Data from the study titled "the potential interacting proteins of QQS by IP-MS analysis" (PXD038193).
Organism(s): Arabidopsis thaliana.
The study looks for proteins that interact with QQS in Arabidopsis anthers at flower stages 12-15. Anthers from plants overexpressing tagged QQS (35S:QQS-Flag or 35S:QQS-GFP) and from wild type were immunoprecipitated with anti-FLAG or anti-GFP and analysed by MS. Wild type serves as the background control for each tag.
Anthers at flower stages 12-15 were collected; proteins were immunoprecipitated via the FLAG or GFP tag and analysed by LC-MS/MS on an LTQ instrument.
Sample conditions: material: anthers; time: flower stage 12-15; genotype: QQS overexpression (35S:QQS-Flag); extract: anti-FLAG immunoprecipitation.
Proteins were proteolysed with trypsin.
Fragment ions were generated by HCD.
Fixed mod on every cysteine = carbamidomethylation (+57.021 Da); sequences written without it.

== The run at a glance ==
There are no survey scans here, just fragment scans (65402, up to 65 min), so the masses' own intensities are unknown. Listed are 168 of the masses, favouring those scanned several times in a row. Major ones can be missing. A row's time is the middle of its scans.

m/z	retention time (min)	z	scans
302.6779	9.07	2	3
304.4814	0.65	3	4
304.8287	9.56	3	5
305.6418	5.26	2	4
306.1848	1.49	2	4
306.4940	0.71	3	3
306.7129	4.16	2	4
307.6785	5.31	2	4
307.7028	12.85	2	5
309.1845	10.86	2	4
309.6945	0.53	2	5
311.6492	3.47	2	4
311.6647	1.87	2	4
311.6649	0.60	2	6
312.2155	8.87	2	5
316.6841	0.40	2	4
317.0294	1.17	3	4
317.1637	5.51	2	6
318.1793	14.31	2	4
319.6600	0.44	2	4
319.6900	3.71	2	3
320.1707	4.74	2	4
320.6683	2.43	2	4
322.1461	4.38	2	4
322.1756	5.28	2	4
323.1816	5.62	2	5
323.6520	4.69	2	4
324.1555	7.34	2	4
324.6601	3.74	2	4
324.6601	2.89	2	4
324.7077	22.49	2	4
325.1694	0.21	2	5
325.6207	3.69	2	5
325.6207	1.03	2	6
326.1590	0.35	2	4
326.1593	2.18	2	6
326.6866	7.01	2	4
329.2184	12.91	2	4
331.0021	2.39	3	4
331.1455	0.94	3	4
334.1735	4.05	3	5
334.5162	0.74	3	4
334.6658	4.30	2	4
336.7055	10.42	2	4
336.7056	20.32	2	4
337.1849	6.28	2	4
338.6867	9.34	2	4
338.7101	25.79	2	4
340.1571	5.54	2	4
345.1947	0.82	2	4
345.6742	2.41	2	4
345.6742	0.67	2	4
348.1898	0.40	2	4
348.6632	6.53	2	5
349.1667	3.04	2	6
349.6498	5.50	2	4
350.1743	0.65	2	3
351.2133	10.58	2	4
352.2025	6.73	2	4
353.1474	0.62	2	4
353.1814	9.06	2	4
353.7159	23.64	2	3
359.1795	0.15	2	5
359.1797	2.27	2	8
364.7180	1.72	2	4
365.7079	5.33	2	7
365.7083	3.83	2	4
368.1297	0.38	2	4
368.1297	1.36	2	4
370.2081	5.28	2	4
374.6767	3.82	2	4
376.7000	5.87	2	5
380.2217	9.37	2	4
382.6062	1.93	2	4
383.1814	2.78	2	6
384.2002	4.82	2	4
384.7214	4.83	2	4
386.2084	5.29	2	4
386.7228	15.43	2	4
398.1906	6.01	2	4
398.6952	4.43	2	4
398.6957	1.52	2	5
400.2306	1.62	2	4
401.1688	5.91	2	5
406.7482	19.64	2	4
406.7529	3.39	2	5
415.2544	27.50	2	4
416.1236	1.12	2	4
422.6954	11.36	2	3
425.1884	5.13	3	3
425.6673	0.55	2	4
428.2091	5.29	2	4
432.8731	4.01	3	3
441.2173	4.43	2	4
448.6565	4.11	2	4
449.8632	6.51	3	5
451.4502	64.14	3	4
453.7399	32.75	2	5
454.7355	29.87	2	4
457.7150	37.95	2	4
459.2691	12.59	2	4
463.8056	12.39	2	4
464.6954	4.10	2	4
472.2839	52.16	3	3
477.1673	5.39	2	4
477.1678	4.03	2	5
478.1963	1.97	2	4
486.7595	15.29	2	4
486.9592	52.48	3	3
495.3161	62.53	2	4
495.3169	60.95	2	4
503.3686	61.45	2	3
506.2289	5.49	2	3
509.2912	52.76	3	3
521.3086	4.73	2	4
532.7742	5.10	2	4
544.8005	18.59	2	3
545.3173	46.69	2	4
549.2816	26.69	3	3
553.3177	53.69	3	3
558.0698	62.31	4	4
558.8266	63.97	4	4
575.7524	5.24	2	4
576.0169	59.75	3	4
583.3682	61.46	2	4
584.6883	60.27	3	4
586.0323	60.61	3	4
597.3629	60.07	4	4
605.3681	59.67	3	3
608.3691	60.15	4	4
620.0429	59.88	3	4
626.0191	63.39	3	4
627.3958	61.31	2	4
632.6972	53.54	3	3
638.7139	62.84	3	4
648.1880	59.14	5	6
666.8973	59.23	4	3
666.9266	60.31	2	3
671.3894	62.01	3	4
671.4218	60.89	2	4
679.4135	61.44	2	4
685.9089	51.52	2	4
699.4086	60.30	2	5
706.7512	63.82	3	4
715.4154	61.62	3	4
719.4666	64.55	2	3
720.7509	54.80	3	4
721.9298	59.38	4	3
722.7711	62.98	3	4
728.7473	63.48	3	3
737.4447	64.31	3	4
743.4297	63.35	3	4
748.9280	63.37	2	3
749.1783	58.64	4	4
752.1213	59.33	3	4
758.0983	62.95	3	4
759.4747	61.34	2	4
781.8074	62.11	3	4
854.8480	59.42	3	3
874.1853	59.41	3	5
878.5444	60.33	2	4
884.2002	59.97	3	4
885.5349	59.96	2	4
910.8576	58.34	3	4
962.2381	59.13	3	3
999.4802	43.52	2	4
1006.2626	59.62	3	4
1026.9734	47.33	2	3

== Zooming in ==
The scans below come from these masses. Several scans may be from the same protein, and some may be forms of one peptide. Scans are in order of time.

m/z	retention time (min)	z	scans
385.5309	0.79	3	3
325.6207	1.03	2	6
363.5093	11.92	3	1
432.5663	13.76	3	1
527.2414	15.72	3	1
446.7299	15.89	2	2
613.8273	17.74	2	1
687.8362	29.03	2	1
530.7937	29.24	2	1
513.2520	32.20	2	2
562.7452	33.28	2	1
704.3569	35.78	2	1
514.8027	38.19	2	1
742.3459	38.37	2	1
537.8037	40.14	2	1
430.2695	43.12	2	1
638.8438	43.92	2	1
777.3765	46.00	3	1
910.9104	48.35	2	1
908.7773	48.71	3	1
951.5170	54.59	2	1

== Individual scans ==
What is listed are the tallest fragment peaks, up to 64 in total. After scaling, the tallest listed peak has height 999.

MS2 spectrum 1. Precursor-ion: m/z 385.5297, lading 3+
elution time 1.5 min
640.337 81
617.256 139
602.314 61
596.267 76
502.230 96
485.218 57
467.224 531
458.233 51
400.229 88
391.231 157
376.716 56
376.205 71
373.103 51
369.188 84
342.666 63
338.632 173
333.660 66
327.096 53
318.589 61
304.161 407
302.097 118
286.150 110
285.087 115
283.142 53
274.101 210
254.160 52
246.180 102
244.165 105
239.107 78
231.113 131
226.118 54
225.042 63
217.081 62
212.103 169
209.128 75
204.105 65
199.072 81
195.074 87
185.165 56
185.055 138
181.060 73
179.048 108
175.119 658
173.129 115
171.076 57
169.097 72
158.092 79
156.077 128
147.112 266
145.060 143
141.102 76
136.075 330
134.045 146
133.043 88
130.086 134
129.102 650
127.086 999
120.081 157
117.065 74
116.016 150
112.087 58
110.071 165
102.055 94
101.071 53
Annotation:
  147.112 y1 +K
  391.231 y7^2
  369.188 b7^2
  129.102 y1-H2O
  130.086 y1-NH3
  185.055 b2-NH3
  467.224 b9-H2O^2
  110.071 imm. H
Proposed sequence: SNGDIIHVDGK
Estimated confidence: tentative, 50%
Runners-up: SGGGDPSKPQPK, speculative, 5%; something unlisted, tentative, 45%
The fragments do not clearly separate these candidates.
From: Alpha-aminoadipic semialdehyde synthase (LKR/SDH, Q9SMZ4), if the peptide is right

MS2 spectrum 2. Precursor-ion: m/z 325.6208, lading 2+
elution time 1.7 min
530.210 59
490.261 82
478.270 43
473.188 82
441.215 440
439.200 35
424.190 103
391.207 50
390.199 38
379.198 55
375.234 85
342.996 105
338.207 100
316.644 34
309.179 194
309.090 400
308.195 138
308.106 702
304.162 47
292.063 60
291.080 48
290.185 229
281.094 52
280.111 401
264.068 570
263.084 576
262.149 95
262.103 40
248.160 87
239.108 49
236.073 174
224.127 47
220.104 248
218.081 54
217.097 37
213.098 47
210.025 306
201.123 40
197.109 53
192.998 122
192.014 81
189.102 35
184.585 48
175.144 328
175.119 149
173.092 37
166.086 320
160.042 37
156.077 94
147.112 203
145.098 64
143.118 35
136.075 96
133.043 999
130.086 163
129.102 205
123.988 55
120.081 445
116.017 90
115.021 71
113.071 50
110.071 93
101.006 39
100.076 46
Annotation: no ion series assigned
Proposed sequence: unknown

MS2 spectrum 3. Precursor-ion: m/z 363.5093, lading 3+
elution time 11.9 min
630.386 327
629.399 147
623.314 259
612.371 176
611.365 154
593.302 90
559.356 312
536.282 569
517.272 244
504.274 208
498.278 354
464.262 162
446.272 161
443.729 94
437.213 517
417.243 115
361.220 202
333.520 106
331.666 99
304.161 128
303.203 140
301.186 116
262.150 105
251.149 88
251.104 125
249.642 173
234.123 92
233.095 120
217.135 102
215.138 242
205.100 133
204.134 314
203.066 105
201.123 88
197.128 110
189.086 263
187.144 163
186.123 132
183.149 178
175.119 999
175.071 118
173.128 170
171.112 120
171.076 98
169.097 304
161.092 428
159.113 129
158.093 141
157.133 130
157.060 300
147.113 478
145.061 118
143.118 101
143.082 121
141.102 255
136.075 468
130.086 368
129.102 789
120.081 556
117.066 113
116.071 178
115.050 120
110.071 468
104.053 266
Annotation:
  175.119 y1 +R
  262.150 y2 +S
  361.220 y3 +V
  498.278 y4 +H
  249.642 y4^2
  611.365 y5 +I
  443.729 y8^2 +GSM
  203.066 b2 +SD
  158.093 y1-NH3
  175.071 a2
  104.053 imm. M
  110.071 imm. H
Proposed sequence: SDGSMIHVSR
Estimated confidence: firm, 99%
From: Glutamine--tRNA ligase, cytoplasmic (OVA9, Q8W4F3)

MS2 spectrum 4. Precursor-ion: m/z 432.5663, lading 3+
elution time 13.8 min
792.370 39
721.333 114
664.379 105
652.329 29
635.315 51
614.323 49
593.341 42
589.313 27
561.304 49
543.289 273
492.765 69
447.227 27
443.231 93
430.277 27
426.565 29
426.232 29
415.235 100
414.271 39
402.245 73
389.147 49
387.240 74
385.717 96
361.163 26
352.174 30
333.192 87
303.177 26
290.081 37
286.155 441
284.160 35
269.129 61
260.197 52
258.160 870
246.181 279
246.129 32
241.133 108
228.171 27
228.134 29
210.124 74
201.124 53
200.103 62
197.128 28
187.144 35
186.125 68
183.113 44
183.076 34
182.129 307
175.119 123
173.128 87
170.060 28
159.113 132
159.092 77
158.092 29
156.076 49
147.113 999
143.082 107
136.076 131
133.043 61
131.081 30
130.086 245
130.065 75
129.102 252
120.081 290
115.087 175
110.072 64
Annotation:
  175.119 y1 +R
  303.177 y3 +AG
  402.245 y4 +V
  614.323 y6 +PD
  385.717 y7^2 +R
  443.231 y8^2 +D
  492.765 y9^2 +V
  543.289 y10^2 +T
  158.092 y1-NH3
  183.113 a2
  284.160 a3
Proposed sequence: (-17.03)-QVTVDRPDVAGR
Estimated confidence: good, 90%
From: ATP-dependent zinc metalloprotease FTSH 1, chloroplastic (FTSH1, Q39102) (or a close relative)

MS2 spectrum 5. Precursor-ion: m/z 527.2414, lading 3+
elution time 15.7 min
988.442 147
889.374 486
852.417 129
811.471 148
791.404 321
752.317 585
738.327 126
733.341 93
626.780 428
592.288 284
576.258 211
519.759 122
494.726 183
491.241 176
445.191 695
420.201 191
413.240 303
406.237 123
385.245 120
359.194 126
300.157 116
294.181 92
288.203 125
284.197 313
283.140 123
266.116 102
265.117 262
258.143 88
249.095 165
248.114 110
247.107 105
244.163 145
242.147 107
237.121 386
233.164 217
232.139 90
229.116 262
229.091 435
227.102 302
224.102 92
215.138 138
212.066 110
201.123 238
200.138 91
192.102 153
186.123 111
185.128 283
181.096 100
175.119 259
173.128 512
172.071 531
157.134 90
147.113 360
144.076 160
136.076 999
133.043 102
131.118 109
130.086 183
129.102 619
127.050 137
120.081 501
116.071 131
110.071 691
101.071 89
Annotation:
  175.119 y1 +R
  232.139 y2 +G
  420.201 y4 +GM
  491.241 y5 +A
  592.288 y6 +T
  752.317 y7 +C
  889.374 y8 +H
  445.191 y8^2
  576.258 y10^2 +YV
  626.780 y11^2 +T
  733.341 y14^2 +GGV
  172.071 b2 +NG
  229.091 b3 +G
  988.442 b9
  494.726 b9^2
  212.066 b3-NH3
  144.076 a2
  173.128 int. VT-CO
  201.123 int. VT
  237.121 int. TY-CO
  247.107 int. TY-H2O
  258.143 int. GVT
  265.117 int. TY
  110.071 imm. H
  133.043 imm. C(cam)
  136.076 imm. Y
Proposed sequence: NGGVTYVHCTAGMGR
Estimated confidence: firm, 99%
From: Phosphoglucan phosphatase DSP4, chloroplastic (DSP4, Q9FEB5)

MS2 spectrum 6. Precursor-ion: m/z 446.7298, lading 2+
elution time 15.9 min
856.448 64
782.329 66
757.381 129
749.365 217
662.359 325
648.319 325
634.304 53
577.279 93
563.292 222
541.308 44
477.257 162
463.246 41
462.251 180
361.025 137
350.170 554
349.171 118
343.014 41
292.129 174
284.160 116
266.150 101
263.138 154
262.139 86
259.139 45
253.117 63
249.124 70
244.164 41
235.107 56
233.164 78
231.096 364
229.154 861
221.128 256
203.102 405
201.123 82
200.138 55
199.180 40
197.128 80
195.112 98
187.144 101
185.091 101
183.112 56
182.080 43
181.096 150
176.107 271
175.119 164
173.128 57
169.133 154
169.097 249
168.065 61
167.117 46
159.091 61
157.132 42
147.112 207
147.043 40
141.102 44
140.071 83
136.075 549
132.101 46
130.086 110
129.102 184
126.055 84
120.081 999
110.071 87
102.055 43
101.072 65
Annotation:
  175.119 y1 +R
  462.251 y3 +WT
  563.292 y4 +T
  662.359 y5 +V
  231.096 b2 +TE
  259.139 y2-NH3
  203.102 a2
  102.055 imm. E
  159.091 imm. W
Proposed sequence: TEVTWTR
Estimated confidence: firm, 98%
From: Trafficking protein particle complex subunit (At5g54750, A0A178UUA0)

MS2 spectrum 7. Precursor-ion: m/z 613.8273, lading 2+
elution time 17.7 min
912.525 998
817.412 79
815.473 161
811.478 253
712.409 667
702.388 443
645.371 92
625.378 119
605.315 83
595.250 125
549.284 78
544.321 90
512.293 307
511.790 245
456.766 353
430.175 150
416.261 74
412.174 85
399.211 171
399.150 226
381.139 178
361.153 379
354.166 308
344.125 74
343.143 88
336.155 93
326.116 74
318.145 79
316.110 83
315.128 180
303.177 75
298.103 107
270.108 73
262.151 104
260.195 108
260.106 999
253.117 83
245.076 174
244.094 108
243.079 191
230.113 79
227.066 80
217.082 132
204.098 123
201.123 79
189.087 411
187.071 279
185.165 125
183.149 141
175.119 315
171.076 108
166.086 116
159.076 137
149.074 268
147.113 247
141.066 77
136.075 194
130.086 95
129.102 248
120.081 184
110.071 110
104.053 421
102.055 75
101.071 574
Annotation:
  175.119 y1 +R
  303.177 y2 +Q
  416.261 y3 +L
  544.321 y4 +Q
  645.371 y5 +T
  702.388 y6 +G
  815.473 y7 +L
  912.525 y8 +P
  456.766 y8^2
  187.071 b2 +AD
  315.128 b3 +Q
  511.790 y9-H2O^2
  298.103 b3-NH3
  159.076 a2
  605.315 precursor-NH3^2
  101.071 imm. Q
  512.293 y9-H2O^2 iso1
Proposed sequence: ADQPLGTQLQR
Estimated confidence: firm, 99%
From: Nuclear pore complex protein NUP133 (NUP133, F4IGA5)

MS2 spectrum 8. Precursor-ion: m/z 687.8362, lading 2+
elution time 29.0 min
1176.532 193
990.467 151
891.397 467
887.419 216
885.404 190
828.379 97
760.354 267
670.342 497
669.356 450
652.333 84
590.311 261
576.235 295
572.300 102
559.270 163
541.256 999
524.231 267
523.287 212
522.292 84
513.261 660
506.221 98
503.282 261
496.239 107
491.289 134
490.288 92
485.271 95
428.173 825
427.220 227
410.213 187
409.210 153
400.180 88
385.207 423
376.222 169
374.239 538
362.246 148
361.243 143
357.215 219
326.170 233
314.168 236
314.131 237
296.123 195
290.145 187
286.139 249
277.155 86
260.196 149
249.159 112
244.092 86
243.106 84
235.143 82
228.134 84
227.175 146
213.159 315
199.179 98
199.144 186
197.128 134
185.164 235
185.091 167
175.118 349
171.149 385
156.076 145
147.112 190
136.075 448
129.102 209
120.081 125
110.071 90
Annotation:
  175.118 y1 +R
  290.145 y2 +D
  576.235 y5 +GND
  760.354 y7 +AI
  891.397 y8 +M
  990.467 y9 +V
  1176.532 y11 +DA
  199.144 b2 +VV
  314.168 b3 +D
  385.207 b4 +A
  171.149 a2
  357.215 a4
  286.139 int. VDA
  400.180 int. IGND
Proposed sequence: VVDAVMAIGNDDR
Estimated confidence: firm, 99%
From: T-complex protein 1 subunit eta (CCT7, Q9SF16)

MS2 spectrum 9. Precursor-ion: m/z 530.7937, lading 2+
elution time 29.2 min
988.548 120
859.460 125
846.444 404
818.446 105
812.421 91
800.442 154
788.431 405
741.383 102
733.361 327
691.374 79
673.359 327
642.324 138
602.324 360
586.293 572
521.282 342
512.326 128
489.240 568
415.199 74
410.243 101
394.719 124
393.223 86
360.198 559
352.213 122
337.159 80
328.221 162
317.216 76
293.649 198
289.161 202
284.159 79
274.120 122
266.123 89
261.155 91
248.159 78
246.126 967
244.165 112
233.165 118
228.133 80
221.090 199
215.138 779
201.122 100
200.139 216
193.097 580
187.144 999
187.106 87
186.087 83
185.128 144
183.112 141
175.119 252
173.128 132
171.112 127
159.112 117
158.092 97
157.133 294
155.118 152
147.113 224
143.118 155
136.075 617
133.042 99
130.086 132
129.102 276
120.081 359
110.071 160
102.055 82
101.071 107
Annotation:
  175.119 y1 +R
  289.161 y2 +N
  360.198 y3 +A
  489.240 y4 +E
  586.293 y5 +P
  293.649 y5^2
  733.361 y6 +F
  846.444 y7 +I
  215.138 b2 +TI
  328.221 b3 +I
  158.092 y1-NH3
  187.144 a2
  102.055 imm. E
  120.081 imm. F
Proposed sequence: TIIFPEANR
Estimated confidence: firm, 99%
From: Lon protease homolog 1, mitochondrial (LON1, P93655) (or a close relative)

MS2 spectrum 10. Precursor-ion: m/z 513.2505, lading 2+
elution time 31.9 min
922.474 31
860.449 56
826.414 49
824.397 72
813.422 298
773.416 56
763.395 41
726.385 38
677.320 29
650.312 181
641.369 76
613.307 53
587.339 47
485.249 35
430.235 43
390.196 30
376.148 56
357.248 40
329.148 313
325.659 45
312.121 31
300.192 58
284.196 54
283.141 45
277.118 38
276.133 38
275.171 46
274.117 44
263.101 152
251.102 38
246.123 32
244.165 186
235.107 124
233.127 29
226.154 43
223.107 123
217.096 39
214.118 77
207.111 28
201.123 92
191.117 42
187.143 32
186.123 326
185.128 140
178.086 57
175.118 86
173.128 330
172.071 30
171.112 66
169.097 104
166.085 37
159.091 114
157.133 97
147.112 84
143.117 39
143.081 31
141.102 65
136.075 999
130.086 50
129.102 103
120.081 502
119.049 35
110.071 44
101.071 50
Annotation:
  147.112 y1 +K
  275.171 y3 +AG
  390.196 y4 +D
  650.312 y6 +PY
  325.659 y6^2
  763.395 y7 +L
  263.101 b2 +FD
  129.102 y1-H2O
  130.086 y1-NH3
  186.123 y2-H2O
  235.107 a2
  376.148 int. PYD
  120.081 imm. F
  136.075 imm. Y
Proposed sequence: FDLPYDAGK
Estimated confidence: firm, 99%
From: Nuclear pore complex protein NUP133 (NUP133, F4IGA5)

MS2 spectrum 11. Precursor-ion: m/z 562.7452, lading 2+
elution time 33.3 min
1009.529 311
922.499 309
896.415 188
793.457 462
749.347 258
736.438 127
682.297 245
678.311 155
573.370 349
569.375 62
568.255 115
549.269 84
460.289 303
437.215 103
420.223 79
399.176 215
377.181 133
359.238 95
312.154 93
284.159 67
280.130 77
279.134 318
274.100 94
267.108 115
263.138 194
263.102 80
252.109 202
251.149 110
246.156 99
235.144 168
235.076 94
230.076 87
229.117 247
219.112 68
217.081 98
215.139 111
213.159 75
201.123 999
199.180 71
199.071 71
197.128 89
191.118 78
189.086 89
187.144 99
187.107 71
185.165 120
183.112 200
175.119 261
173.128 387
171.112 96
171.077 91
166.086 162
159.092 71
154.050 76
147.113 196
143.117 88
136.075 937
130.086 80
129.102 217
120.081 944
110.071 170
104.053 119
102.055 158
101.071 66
Annotation:
  166.086 y1 +F
  280.130 y2 +N
  267.108 b2 +HE
  437.215 b4 +LG
  219.112 b4^2
  568.255 b5 +M
  682.297 b6 +N
  263.102 y2-NH3
  102.055 imm. E
  104.053 imm. M
  110.071 imm. H
  120.081 imm. F
  136.075 imm. Y
Proposed sequence: HELGMNYNF
Estimated confidence: good, 85%
Runners-up: something unlisted, speculative, 15%
From: Phosphoglucan phosphatase DSP4, chloroplastic (DSP4, Q9FEB5)

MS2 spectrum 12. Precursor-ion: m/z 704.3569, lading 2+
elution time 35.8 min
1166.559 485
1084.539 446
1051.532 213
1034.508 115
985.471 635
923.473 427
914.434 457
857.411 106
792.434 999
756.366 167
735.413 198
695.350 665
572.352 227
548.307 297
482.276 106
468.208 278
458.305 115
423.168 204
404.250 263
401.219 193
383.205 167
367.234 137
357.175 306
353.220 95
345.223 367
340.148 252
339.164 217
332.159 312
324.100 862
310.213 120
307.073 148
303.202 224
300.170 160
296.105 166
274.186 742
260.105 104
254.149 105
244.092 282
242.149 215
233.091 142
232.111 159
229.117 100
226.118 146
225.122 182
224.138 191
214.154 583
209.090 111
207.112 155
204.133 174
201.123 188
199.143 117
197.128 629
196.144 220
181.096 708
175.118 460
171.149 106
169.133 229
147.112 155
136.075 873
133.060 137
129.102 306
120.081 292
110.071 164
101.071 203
Annotation:
  175.118 y1 +R
  345.223 y3 +GI
  458.305 y4 +I
  572.352 y5 +N
  735.413 y6 +Y
  792.434 y7 +G
  923.473 y8 +M
  1051.532 y9 +Q
  1166.559 y10 +D
  242.149 b2 +QL
  357.175 b3 +D
  1034.508 y9-NH3
  224.138 b2-H2O
  225.122 b2-NH3
  339.164 b3-H2O
  340.148 b3-NH3
  468.208 b4-NH3
  101.071 a1
  214.154 a2
  695.350 precursor-H2O^2
  201.123 int. LD-CO
  229.117 int. LD
  232.111 int. QM-CO
  244.092 int. DQ
  260.105 int. QM
  136.075 imm. Y
Proposed sequence: QLDQMGYNIGIR
Estimated confidence: firm, 99%
From: Trafficking protein particle complex subunit (At5g54750, A0A178UUA0)

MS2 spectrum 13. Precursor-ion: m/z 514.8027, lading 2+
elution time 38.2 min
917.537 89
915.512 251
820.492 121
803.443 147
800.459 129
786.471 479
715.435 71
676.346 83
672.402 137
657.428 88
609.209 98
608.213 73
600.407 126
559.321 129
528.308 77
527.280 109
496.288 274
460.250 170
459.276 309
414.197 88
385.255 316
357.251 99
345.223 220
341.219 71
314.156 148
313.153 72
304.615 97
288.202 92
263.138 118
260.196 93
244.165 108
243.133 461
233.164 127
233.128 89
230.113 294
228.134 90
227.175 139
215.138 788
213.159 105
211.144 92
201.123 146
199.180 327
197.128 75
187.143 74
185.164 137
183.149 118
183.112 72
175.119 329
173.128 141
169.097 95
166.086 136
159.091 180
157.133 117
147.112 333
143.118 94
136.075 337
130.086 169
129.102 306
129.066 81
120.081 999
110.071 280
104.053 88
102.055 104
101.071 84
Annotation:
  147.112 y1 +K
  260.196 y2 +L
  244.165 y4^2 +NL
  600.407 y5 +L
  715.435 y6 +D
  786.471 y7 +A
  915.512 y8 +E
  243.133 b2 +IE
  129.102 y1-H2O
  130.086 y1-NH3
  215.138 a2
  341.219 int. LNL
  414.197 int. ADLN
  102.055 imm. E
Proposed sequence: IEADLNLLK
Estimated confidence: firm, 99%
From: Nuclear pore complex protein NUP133 (NUP133, F4IGA5)

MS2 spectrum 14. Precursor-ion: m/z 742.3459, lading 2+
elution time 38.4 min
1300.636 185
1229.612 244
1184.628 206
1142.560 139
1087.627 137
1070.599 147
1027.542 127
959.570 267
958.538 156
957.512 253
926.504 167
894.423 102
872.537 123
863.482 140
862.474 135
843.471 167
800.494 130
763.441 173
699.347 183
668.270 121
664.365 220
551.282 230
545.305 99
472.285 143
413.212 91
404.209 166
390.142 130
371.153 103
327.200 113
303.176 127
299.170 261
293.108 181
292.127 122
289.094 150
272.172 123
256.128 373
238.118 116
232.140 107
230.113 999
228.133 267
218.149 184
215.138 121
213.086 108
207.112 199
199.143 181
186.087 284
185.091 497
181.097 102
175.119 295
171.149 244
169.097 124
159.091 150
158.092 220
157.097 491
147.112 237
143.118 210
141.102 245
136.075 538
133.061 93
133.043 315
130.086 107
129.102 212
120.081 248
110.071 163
Annotation:
  133.061 y1 +N
  230.113 y2 +P
  390.142 y3 +C
  668.270 b6
  894.423 b8 +LL
  213.086 y2-NH3
  110.071 imm. H
  133.043 imm. C(cam)
Proposed sequence: HSEAQDLLSLCPN
Estimated confidence: tentative, 60%
Runners-up: something unlisted, tentative, 40%
From: Small ribosomal subunit protein mS81 (rPPR8) (At5g15980, Q8LPF1), if the peptide is right

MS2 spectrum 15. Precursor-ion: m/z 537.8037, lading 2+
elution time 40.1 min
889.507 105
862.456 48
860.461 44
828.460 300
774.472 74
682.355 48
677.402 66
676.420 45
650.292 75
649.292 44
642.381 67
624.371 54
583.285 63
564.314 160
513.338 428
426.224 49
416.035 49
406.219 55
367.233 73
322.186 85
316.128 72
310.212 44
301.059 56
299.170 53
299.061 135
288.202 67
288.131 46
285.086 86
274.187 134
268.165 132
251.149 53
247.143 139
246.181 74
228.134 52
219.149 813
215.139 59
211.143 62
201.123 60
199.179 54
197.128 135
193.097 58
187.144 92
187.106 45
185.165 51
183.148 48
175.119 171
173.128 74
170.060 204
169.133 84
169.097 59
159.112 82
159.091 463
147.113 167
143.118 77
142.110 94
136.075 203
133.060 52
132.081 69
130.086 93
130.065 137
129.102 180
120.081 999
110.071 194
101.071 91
Annotation:
  147.113 y1 +K
  246.181 y2 +V
  513.338 y5 +PAV
  642.381 y6 +E
  828.460 y7 +W
  247.143 b2 +FV
  129.102 y1-H2O
  130.086 y1-NH3
  624.371 y6-H2O
  406.219 y7-NH3^2
  219.149 a2
  169.097 int. PA
  268.165 int. PAV
  316.128 int. WE
  367.233 int. PAVV
  120.081 imm. F
  159.091 imm. W
Proposed sequence: FVWEPAVVK
Estimated confidence: firm, 99%
From: T-complex protein 1 subunit eta (CCT7, Q9SF16)

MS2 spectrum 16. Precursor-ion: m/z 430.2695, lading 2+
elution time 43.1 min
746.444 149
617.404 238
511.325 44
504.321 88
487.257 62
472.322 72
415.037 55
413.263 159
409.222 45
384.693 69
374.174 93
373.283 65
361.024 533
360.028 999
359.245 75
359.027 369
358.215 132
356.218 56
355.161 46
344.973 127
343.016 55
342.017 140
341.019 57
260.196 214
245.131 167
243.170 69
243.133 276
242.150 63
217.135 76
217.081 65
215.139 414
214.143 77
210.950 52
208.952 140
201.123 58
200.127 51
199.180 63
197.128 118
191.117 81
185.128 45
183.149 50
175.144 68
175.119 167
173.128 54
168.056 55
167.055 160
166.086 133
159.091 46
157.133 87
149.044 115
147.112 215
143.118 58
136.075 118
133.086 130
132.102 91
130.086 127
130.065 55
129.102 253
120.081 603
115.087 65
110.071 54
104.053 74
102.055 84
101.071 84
Annotation:
  147.112 y1 +K
  260.196 y2 +L
  373.283 y3 +I
  504.321 y4 +M
  617.404 y5 +I
  746.444 y6 +E
  243.133 b2 +LE
  356.218 b3 +I
  487.257 b4 +M
  129.102 y1-H2O
  130.086 y1-NH3
  243.170 y2-NH3
  215.139 a2
  358.215 int. IMI
  374.174 int. EIM
  102.055 imm. E
  104.053 imm. M
Proposed sequence: LEIMILK
Estimated confidence: good, 95%
From: Proteasome subunit beta type-1 (PBF1, P42742)

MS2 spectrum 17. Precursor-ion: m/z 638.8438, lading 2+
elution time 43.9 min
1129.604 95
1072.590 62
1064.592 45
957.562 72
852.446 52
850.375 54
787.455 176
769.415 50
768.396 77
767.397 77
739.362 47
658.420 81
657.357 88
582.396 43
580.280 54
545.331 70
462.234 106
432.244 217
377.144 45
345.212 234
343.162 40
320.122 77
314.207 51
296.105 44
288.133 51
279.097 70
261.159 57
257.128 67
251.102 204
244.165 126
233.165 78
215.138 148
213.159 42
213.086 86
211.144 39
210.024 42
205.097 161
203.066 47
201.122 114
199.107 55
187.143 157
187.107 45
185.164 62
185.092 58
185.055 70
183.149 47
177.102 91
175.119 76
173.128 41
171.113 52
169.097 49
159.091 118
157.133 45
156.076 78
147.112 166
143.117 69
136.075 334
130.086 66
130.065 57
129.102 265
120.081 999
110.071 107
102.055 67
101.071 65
Annotation:
  147.112 y1 +K
  345.212 y3 +PT
  432.244 y4 +S
  545.331 y5 +L
  658.420 y6 +L
  787.455 y7 +E
  957.562 y9 +GL
  1072.590 y10 +D
  1129.604 y11 +G
  205.097 b2 +FG
  320.122 b3 +D
  377.144 b4 +G
  129.102 y1-H2O
  130.086 y1-NH3
  177.102 a2
  143.117 int. GL-CO
  171.113 int. GL
  173.128 int. LS-CO
  185.092 int. SP
  199.107 int. PT
  201.122 int. LS
  314.207 int. LLS
  343.162 int. GDGL
  102.055 imm. E
  120.081 imm. F
Proposed sequence: FGDGLELLSPTK
Estimated confidence: firm, 99%
From: hypothetical protein (AT9943_LOCUS6893, A0A7G2E8X0)

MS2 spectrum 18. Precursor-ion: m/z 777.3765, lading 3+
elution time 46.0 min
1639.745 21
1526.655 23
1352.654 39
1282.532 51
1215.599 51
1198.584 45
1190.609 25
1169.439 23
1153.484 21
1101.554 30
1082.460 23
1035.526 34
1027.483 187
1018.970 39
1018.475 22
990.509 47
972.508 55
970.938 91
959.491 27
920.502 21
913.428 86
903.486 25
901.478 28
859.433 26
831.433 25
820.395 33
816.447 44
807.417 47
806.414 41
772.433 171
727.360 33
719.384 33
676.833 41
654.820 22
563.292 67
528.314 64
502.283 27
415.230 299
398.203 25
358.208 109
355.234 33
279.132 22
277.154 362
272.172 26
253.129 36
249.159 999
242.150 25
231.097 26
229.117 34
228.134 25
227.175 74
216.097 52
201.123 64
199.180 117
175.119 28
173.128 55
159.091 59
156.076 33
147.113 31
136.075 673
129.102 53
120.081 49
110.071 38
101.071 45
Annotation:
  147.113 y1 +K
  358.208 y3 +PN
  415.230 y4 +G
  528.314 y5 +I
  772.433 y7 +PF
  901.478 y8 +E
  972.508 y9 +A
  1101.554 y10 +E
  1215.599 y11 +N
  1352.654 y12 +H
  676.833 y12^2
  727.360 y13^2 +T
  820.395 y14^2 +W
  913.428 y16^2 +GE
  970.938 y17^2 +D
  1027.483 y18^2 +I
  277.154 b2 +YI
  129.102 y1-H2O
  398.203 y4-NH3
  1018.475 y18-H2O^2
  1018.970 y18-NH3^2
  249.159 a2
  199.180 int. II-CO
  201.123 int. ID-CO
  227.175 int. II
  229.117 int. ID
  110.071 imm. H
  120.081 imm. F
  136.075 imm. Y
  159.091 imm. W
Proposed sequence: YIIDGEWTHNEAEPFIGPNK
Estimated confidence: firm, 99%
From: Phosphoglucan phosphatase DSP4, chloroplastic (DSP4, Q9FEB5)

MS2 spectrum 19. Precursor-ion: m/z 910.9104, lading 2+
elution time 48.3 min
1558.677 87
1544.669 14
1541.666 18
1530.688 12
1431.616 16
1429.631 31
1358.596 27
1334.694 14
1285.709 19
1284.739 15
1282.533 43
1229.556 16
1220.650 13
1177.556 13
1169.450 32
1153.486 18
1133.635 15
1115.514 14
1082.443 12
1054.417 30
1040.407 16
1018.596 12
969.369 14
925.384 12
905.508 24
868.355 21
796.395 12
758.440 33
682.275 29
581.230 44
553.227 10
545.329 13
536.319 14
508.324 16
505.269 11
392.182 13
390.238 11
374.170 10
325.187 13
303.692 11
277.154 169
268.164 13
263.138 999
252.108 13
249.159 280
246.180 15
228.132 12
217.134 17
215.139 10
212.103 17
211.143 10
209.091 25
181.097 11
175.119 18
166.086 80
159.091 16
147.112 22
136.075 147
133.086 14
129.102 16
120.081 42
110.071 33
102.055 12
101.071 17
Relative to scan 18, the neutral mass is about 509.30 Da lighter. Recurring here: that scan's b2. Moved by the same mass: that scan's y7 to 263.138 (y2 here), y8 to 392.182 (y3 here).
Annotation:
  166.086 y1 +F
  263.138 y2 +P
  392.182 y3 +E
  1544.669 y13
  277.154 b2 +YI
  390.238 b3 +I
  505.269 b4 +D
  1115.514 b9
  1229.556 b10 +N
  1358.596 b11 +E
  1429.631 b12 +A
  1558.677 b13 +E
  374.170 y3-H2O
  249.159 a2
  1530.688 a13
  252.108 int. HN
  102.055 imm. E
  110.071 imm. H
  120.081 imm. F
  136.075 imm. Y
  159.091 imm. W
Proposed sequence: YIIDGEWTHNEAEPF
Estimated confidence: firm, 99%
From: Phosphoglucan phosphatase DSP4, chloroplastic (DSP4, Q9FEB5)

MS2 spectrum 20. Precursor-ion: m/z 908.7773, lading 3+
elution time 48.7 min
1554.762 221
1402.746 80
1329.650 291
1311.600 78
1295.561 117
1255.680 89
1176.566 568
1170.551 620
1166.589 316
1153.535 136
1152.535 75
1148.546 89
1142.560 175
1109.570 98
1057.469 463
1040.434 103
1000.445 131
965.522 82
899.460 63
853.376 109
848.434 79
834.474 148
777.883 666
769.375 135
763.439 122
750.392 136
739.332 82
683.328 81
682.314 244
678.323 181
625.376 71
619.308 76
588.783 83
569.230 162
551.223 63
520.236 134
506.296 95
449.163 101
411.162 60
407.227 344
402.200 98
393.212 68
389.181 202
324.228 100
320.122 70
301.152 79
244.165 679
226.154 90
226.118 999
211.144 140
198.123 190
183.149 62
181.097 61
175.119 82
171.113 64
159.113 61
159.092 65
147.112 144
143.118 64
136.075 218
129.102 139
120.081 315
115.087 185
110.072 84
Annotation:
  147.112 y1 +K
  244.165 y2 +P
  407.227 y3 +Y
  506.296 y4 +V
  763.439 y7 +GTV
  834.474 y8 +A
  1109.570 y11 +GSM
  1166.589 y12 +G
  1329.650 y13 +Y
  1554.762 y15 +PQ
  777.883 y15^2
  411.162 b4
  569.230 b6 +SA
  682.314 b7 +I
  739.332 b8 +G
  853.376 b9 +N
  1000.445 b10 +F
  1057.469 b11 +G
  1170.551 b12 +I
  129.102 y1-H2O
  226.154 y2-H2O
  769.375 y15-NH3^2
  551.223 b6-H2O
  1040.434 b11-NH3
  520.236 b11-H2O^2
  1152.535 b12-H2O
  1153.535 b12-NH3
  1142.560 a12
  143.118 int. IG-CO
  171.113 int. IG
  183.149 int. IP-CO
  198.123 int. PQ-CO
  211.144 int. IP
  226.118 int. PQ
  389.181 int. PQY
  110.072 imm. H
  120.081 imm. F
  136.075 imm. Y
Proposed sequence: GTHDSAIGNFGIPQYGGSMAGTVVYPK
Estimated confidence: firm, 99%
From: Vacuolar-sorting receptor 4 (VSR4, Q56ZQ3) (or a close relative)

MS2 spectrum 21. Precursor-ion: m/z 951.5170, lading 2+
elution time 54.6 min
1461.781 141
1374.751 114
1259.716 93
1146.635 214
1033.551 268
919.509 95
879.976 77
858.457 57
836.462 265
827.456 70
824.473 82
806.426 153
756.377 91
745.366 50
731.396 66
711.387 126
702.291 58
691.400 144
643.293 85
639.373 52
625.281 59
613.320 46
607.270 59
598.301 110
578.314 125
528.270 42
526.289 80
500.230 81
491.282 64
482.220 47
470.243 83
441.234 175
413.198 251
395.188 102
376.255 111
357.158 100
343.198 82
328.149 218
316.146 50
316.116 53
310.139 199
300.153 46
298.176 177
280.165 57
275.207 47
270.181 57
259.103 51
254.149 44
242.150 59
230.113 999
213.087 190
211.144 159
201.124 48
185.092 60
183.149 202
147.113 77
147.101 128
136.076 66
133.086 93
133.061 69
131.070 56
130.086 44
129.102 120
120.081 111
Annotation:
  147.113 y1 +K
  275.207 y2 +K
  376.255 y3 +T
  491.282 y4 +D
  578.314 y5 +S
  691.400 y6 +L
  806.426 y7 +D
  919.509 y8 +L
  1033.551 y9 +N
  1146.635 y10 +L
  1259.716 y11 +L
  1374.751 y12 +D
  1461.781 y13 +S
  731.396 y13^2
  836.462 y15^2 +PL
  879.976 y16^2 +S
  328.149 b3 +(+42.01)-TSP
  441.234 b4 +L
  528.270 b5 +S
  643.293 b6 +D
  756.377 b7 +L
  129.102 y1-H2O
  130.086 y1-NH3
  827.456 y15-H2O^2
  213.087 b2-H2O
  310.139 b3-H2O
  625.281 b6-H2O
  300.153 a3
  183.149 int. PL-CO
  185.092 int. SP
  201.124 int. LS
  211.144 int. PL
  280.165 int. SPL-H2O
  298.176 int. SPL
  526.289 int. PLSDL
  639.373 int. PLSDLL
Proposed sequence: (+42.01)-TSPLSDLLNLDLSDTKK
Estimated confidence: good, 90%
From: Glutamine synthetase cytosolic isozyme 1-5 (GLN1-5, Q8GXW5)

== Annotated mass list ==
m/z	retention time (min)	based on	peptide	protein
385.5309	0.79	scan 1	SNGDIIHVDGK (uncertain)	LKR/SDH, if the peptide is right
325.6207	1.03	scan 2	unlabelled	-
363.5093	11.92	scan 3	SDGSMIHVSR	OVA9
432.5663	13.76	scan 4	(-17.03)-QVTVDRPDVAGR	FTSH1 (or a close relative)
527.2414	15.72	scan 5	NGGVTYVHCTAGMGR	DSP4
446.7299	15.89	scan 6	TEVTWTR	Trafficking protein particle complex subunit (A0A178UUA0)
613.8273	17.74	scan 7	ADQPLGTQLQR	NUP133
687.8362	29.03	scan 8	VVDAVMAIGNDDR	CCT7
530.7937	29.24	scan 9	TIIFPEANR	LON1 (or a close relative)
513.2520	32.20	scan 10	FDLPYDAGK	NUP133
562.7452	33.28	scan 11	HELGMNYNF	DSP4
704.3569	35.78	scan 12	QLDQMGYNIGIR	Trafficking protein particle complex subunit (A0A178UUA0)
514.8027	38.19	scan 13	IEADLNLLK	NUP133
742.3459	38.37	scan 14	HSEAQDLLSLCPN (uncertain)	At5g15980, if the peptide is right
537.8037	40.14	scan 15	FVWEPAVVK	CCT7
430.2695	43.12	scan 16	LEIMILK	PBF1
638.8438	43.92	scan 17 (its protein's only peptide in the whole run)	FGDGLELLSPTK	hypothetical protein (A0A7G2E8X0) (rests on one peptide)
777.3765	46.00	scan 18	YIIDGEWTHNEAEPFIGPNK	DSP4
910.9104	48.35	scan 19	YIIDGEWTHNEAEPF	DSP4
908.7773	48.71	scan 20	GTHDSAIGNFGIPQYGGSMAGTVVYPK	VSR4 (or a close relative)
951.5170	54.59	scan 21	(+42.01)-TSPLSDLLNLDLSDTKK	GLN1-5

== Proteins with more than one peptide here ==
- Scans 5, 11, 18 and 19: 4 peptides of Phosphoglucan phosphatase DSP4, chloroplastic (DSP4, Q9FEB5). These scans cover residues 92-100, 190-204 and 308-327 of its 379 residues.
- Scans 6 and 12: 2 peptides of Trafficking protein particle complex subunit (At5g54750, A0A178UUA0). These scans cover residues 48-59 and 151-157 of its 186 residues.
- Scans 7, 10 and 13: 3 peptides of Nuclear pore complex protein NUP133 (NUP133, F4IGA5). These scans cover residues 473-481, 784-794 and 1100-1108 of its 1285 residues.
- Scans 8 and 15: 2 peptides of T-complex protein 1 subunit eta (CCT7, Q9SF16). These scans cover residues 182-194 and 497-505 of its 557 residues.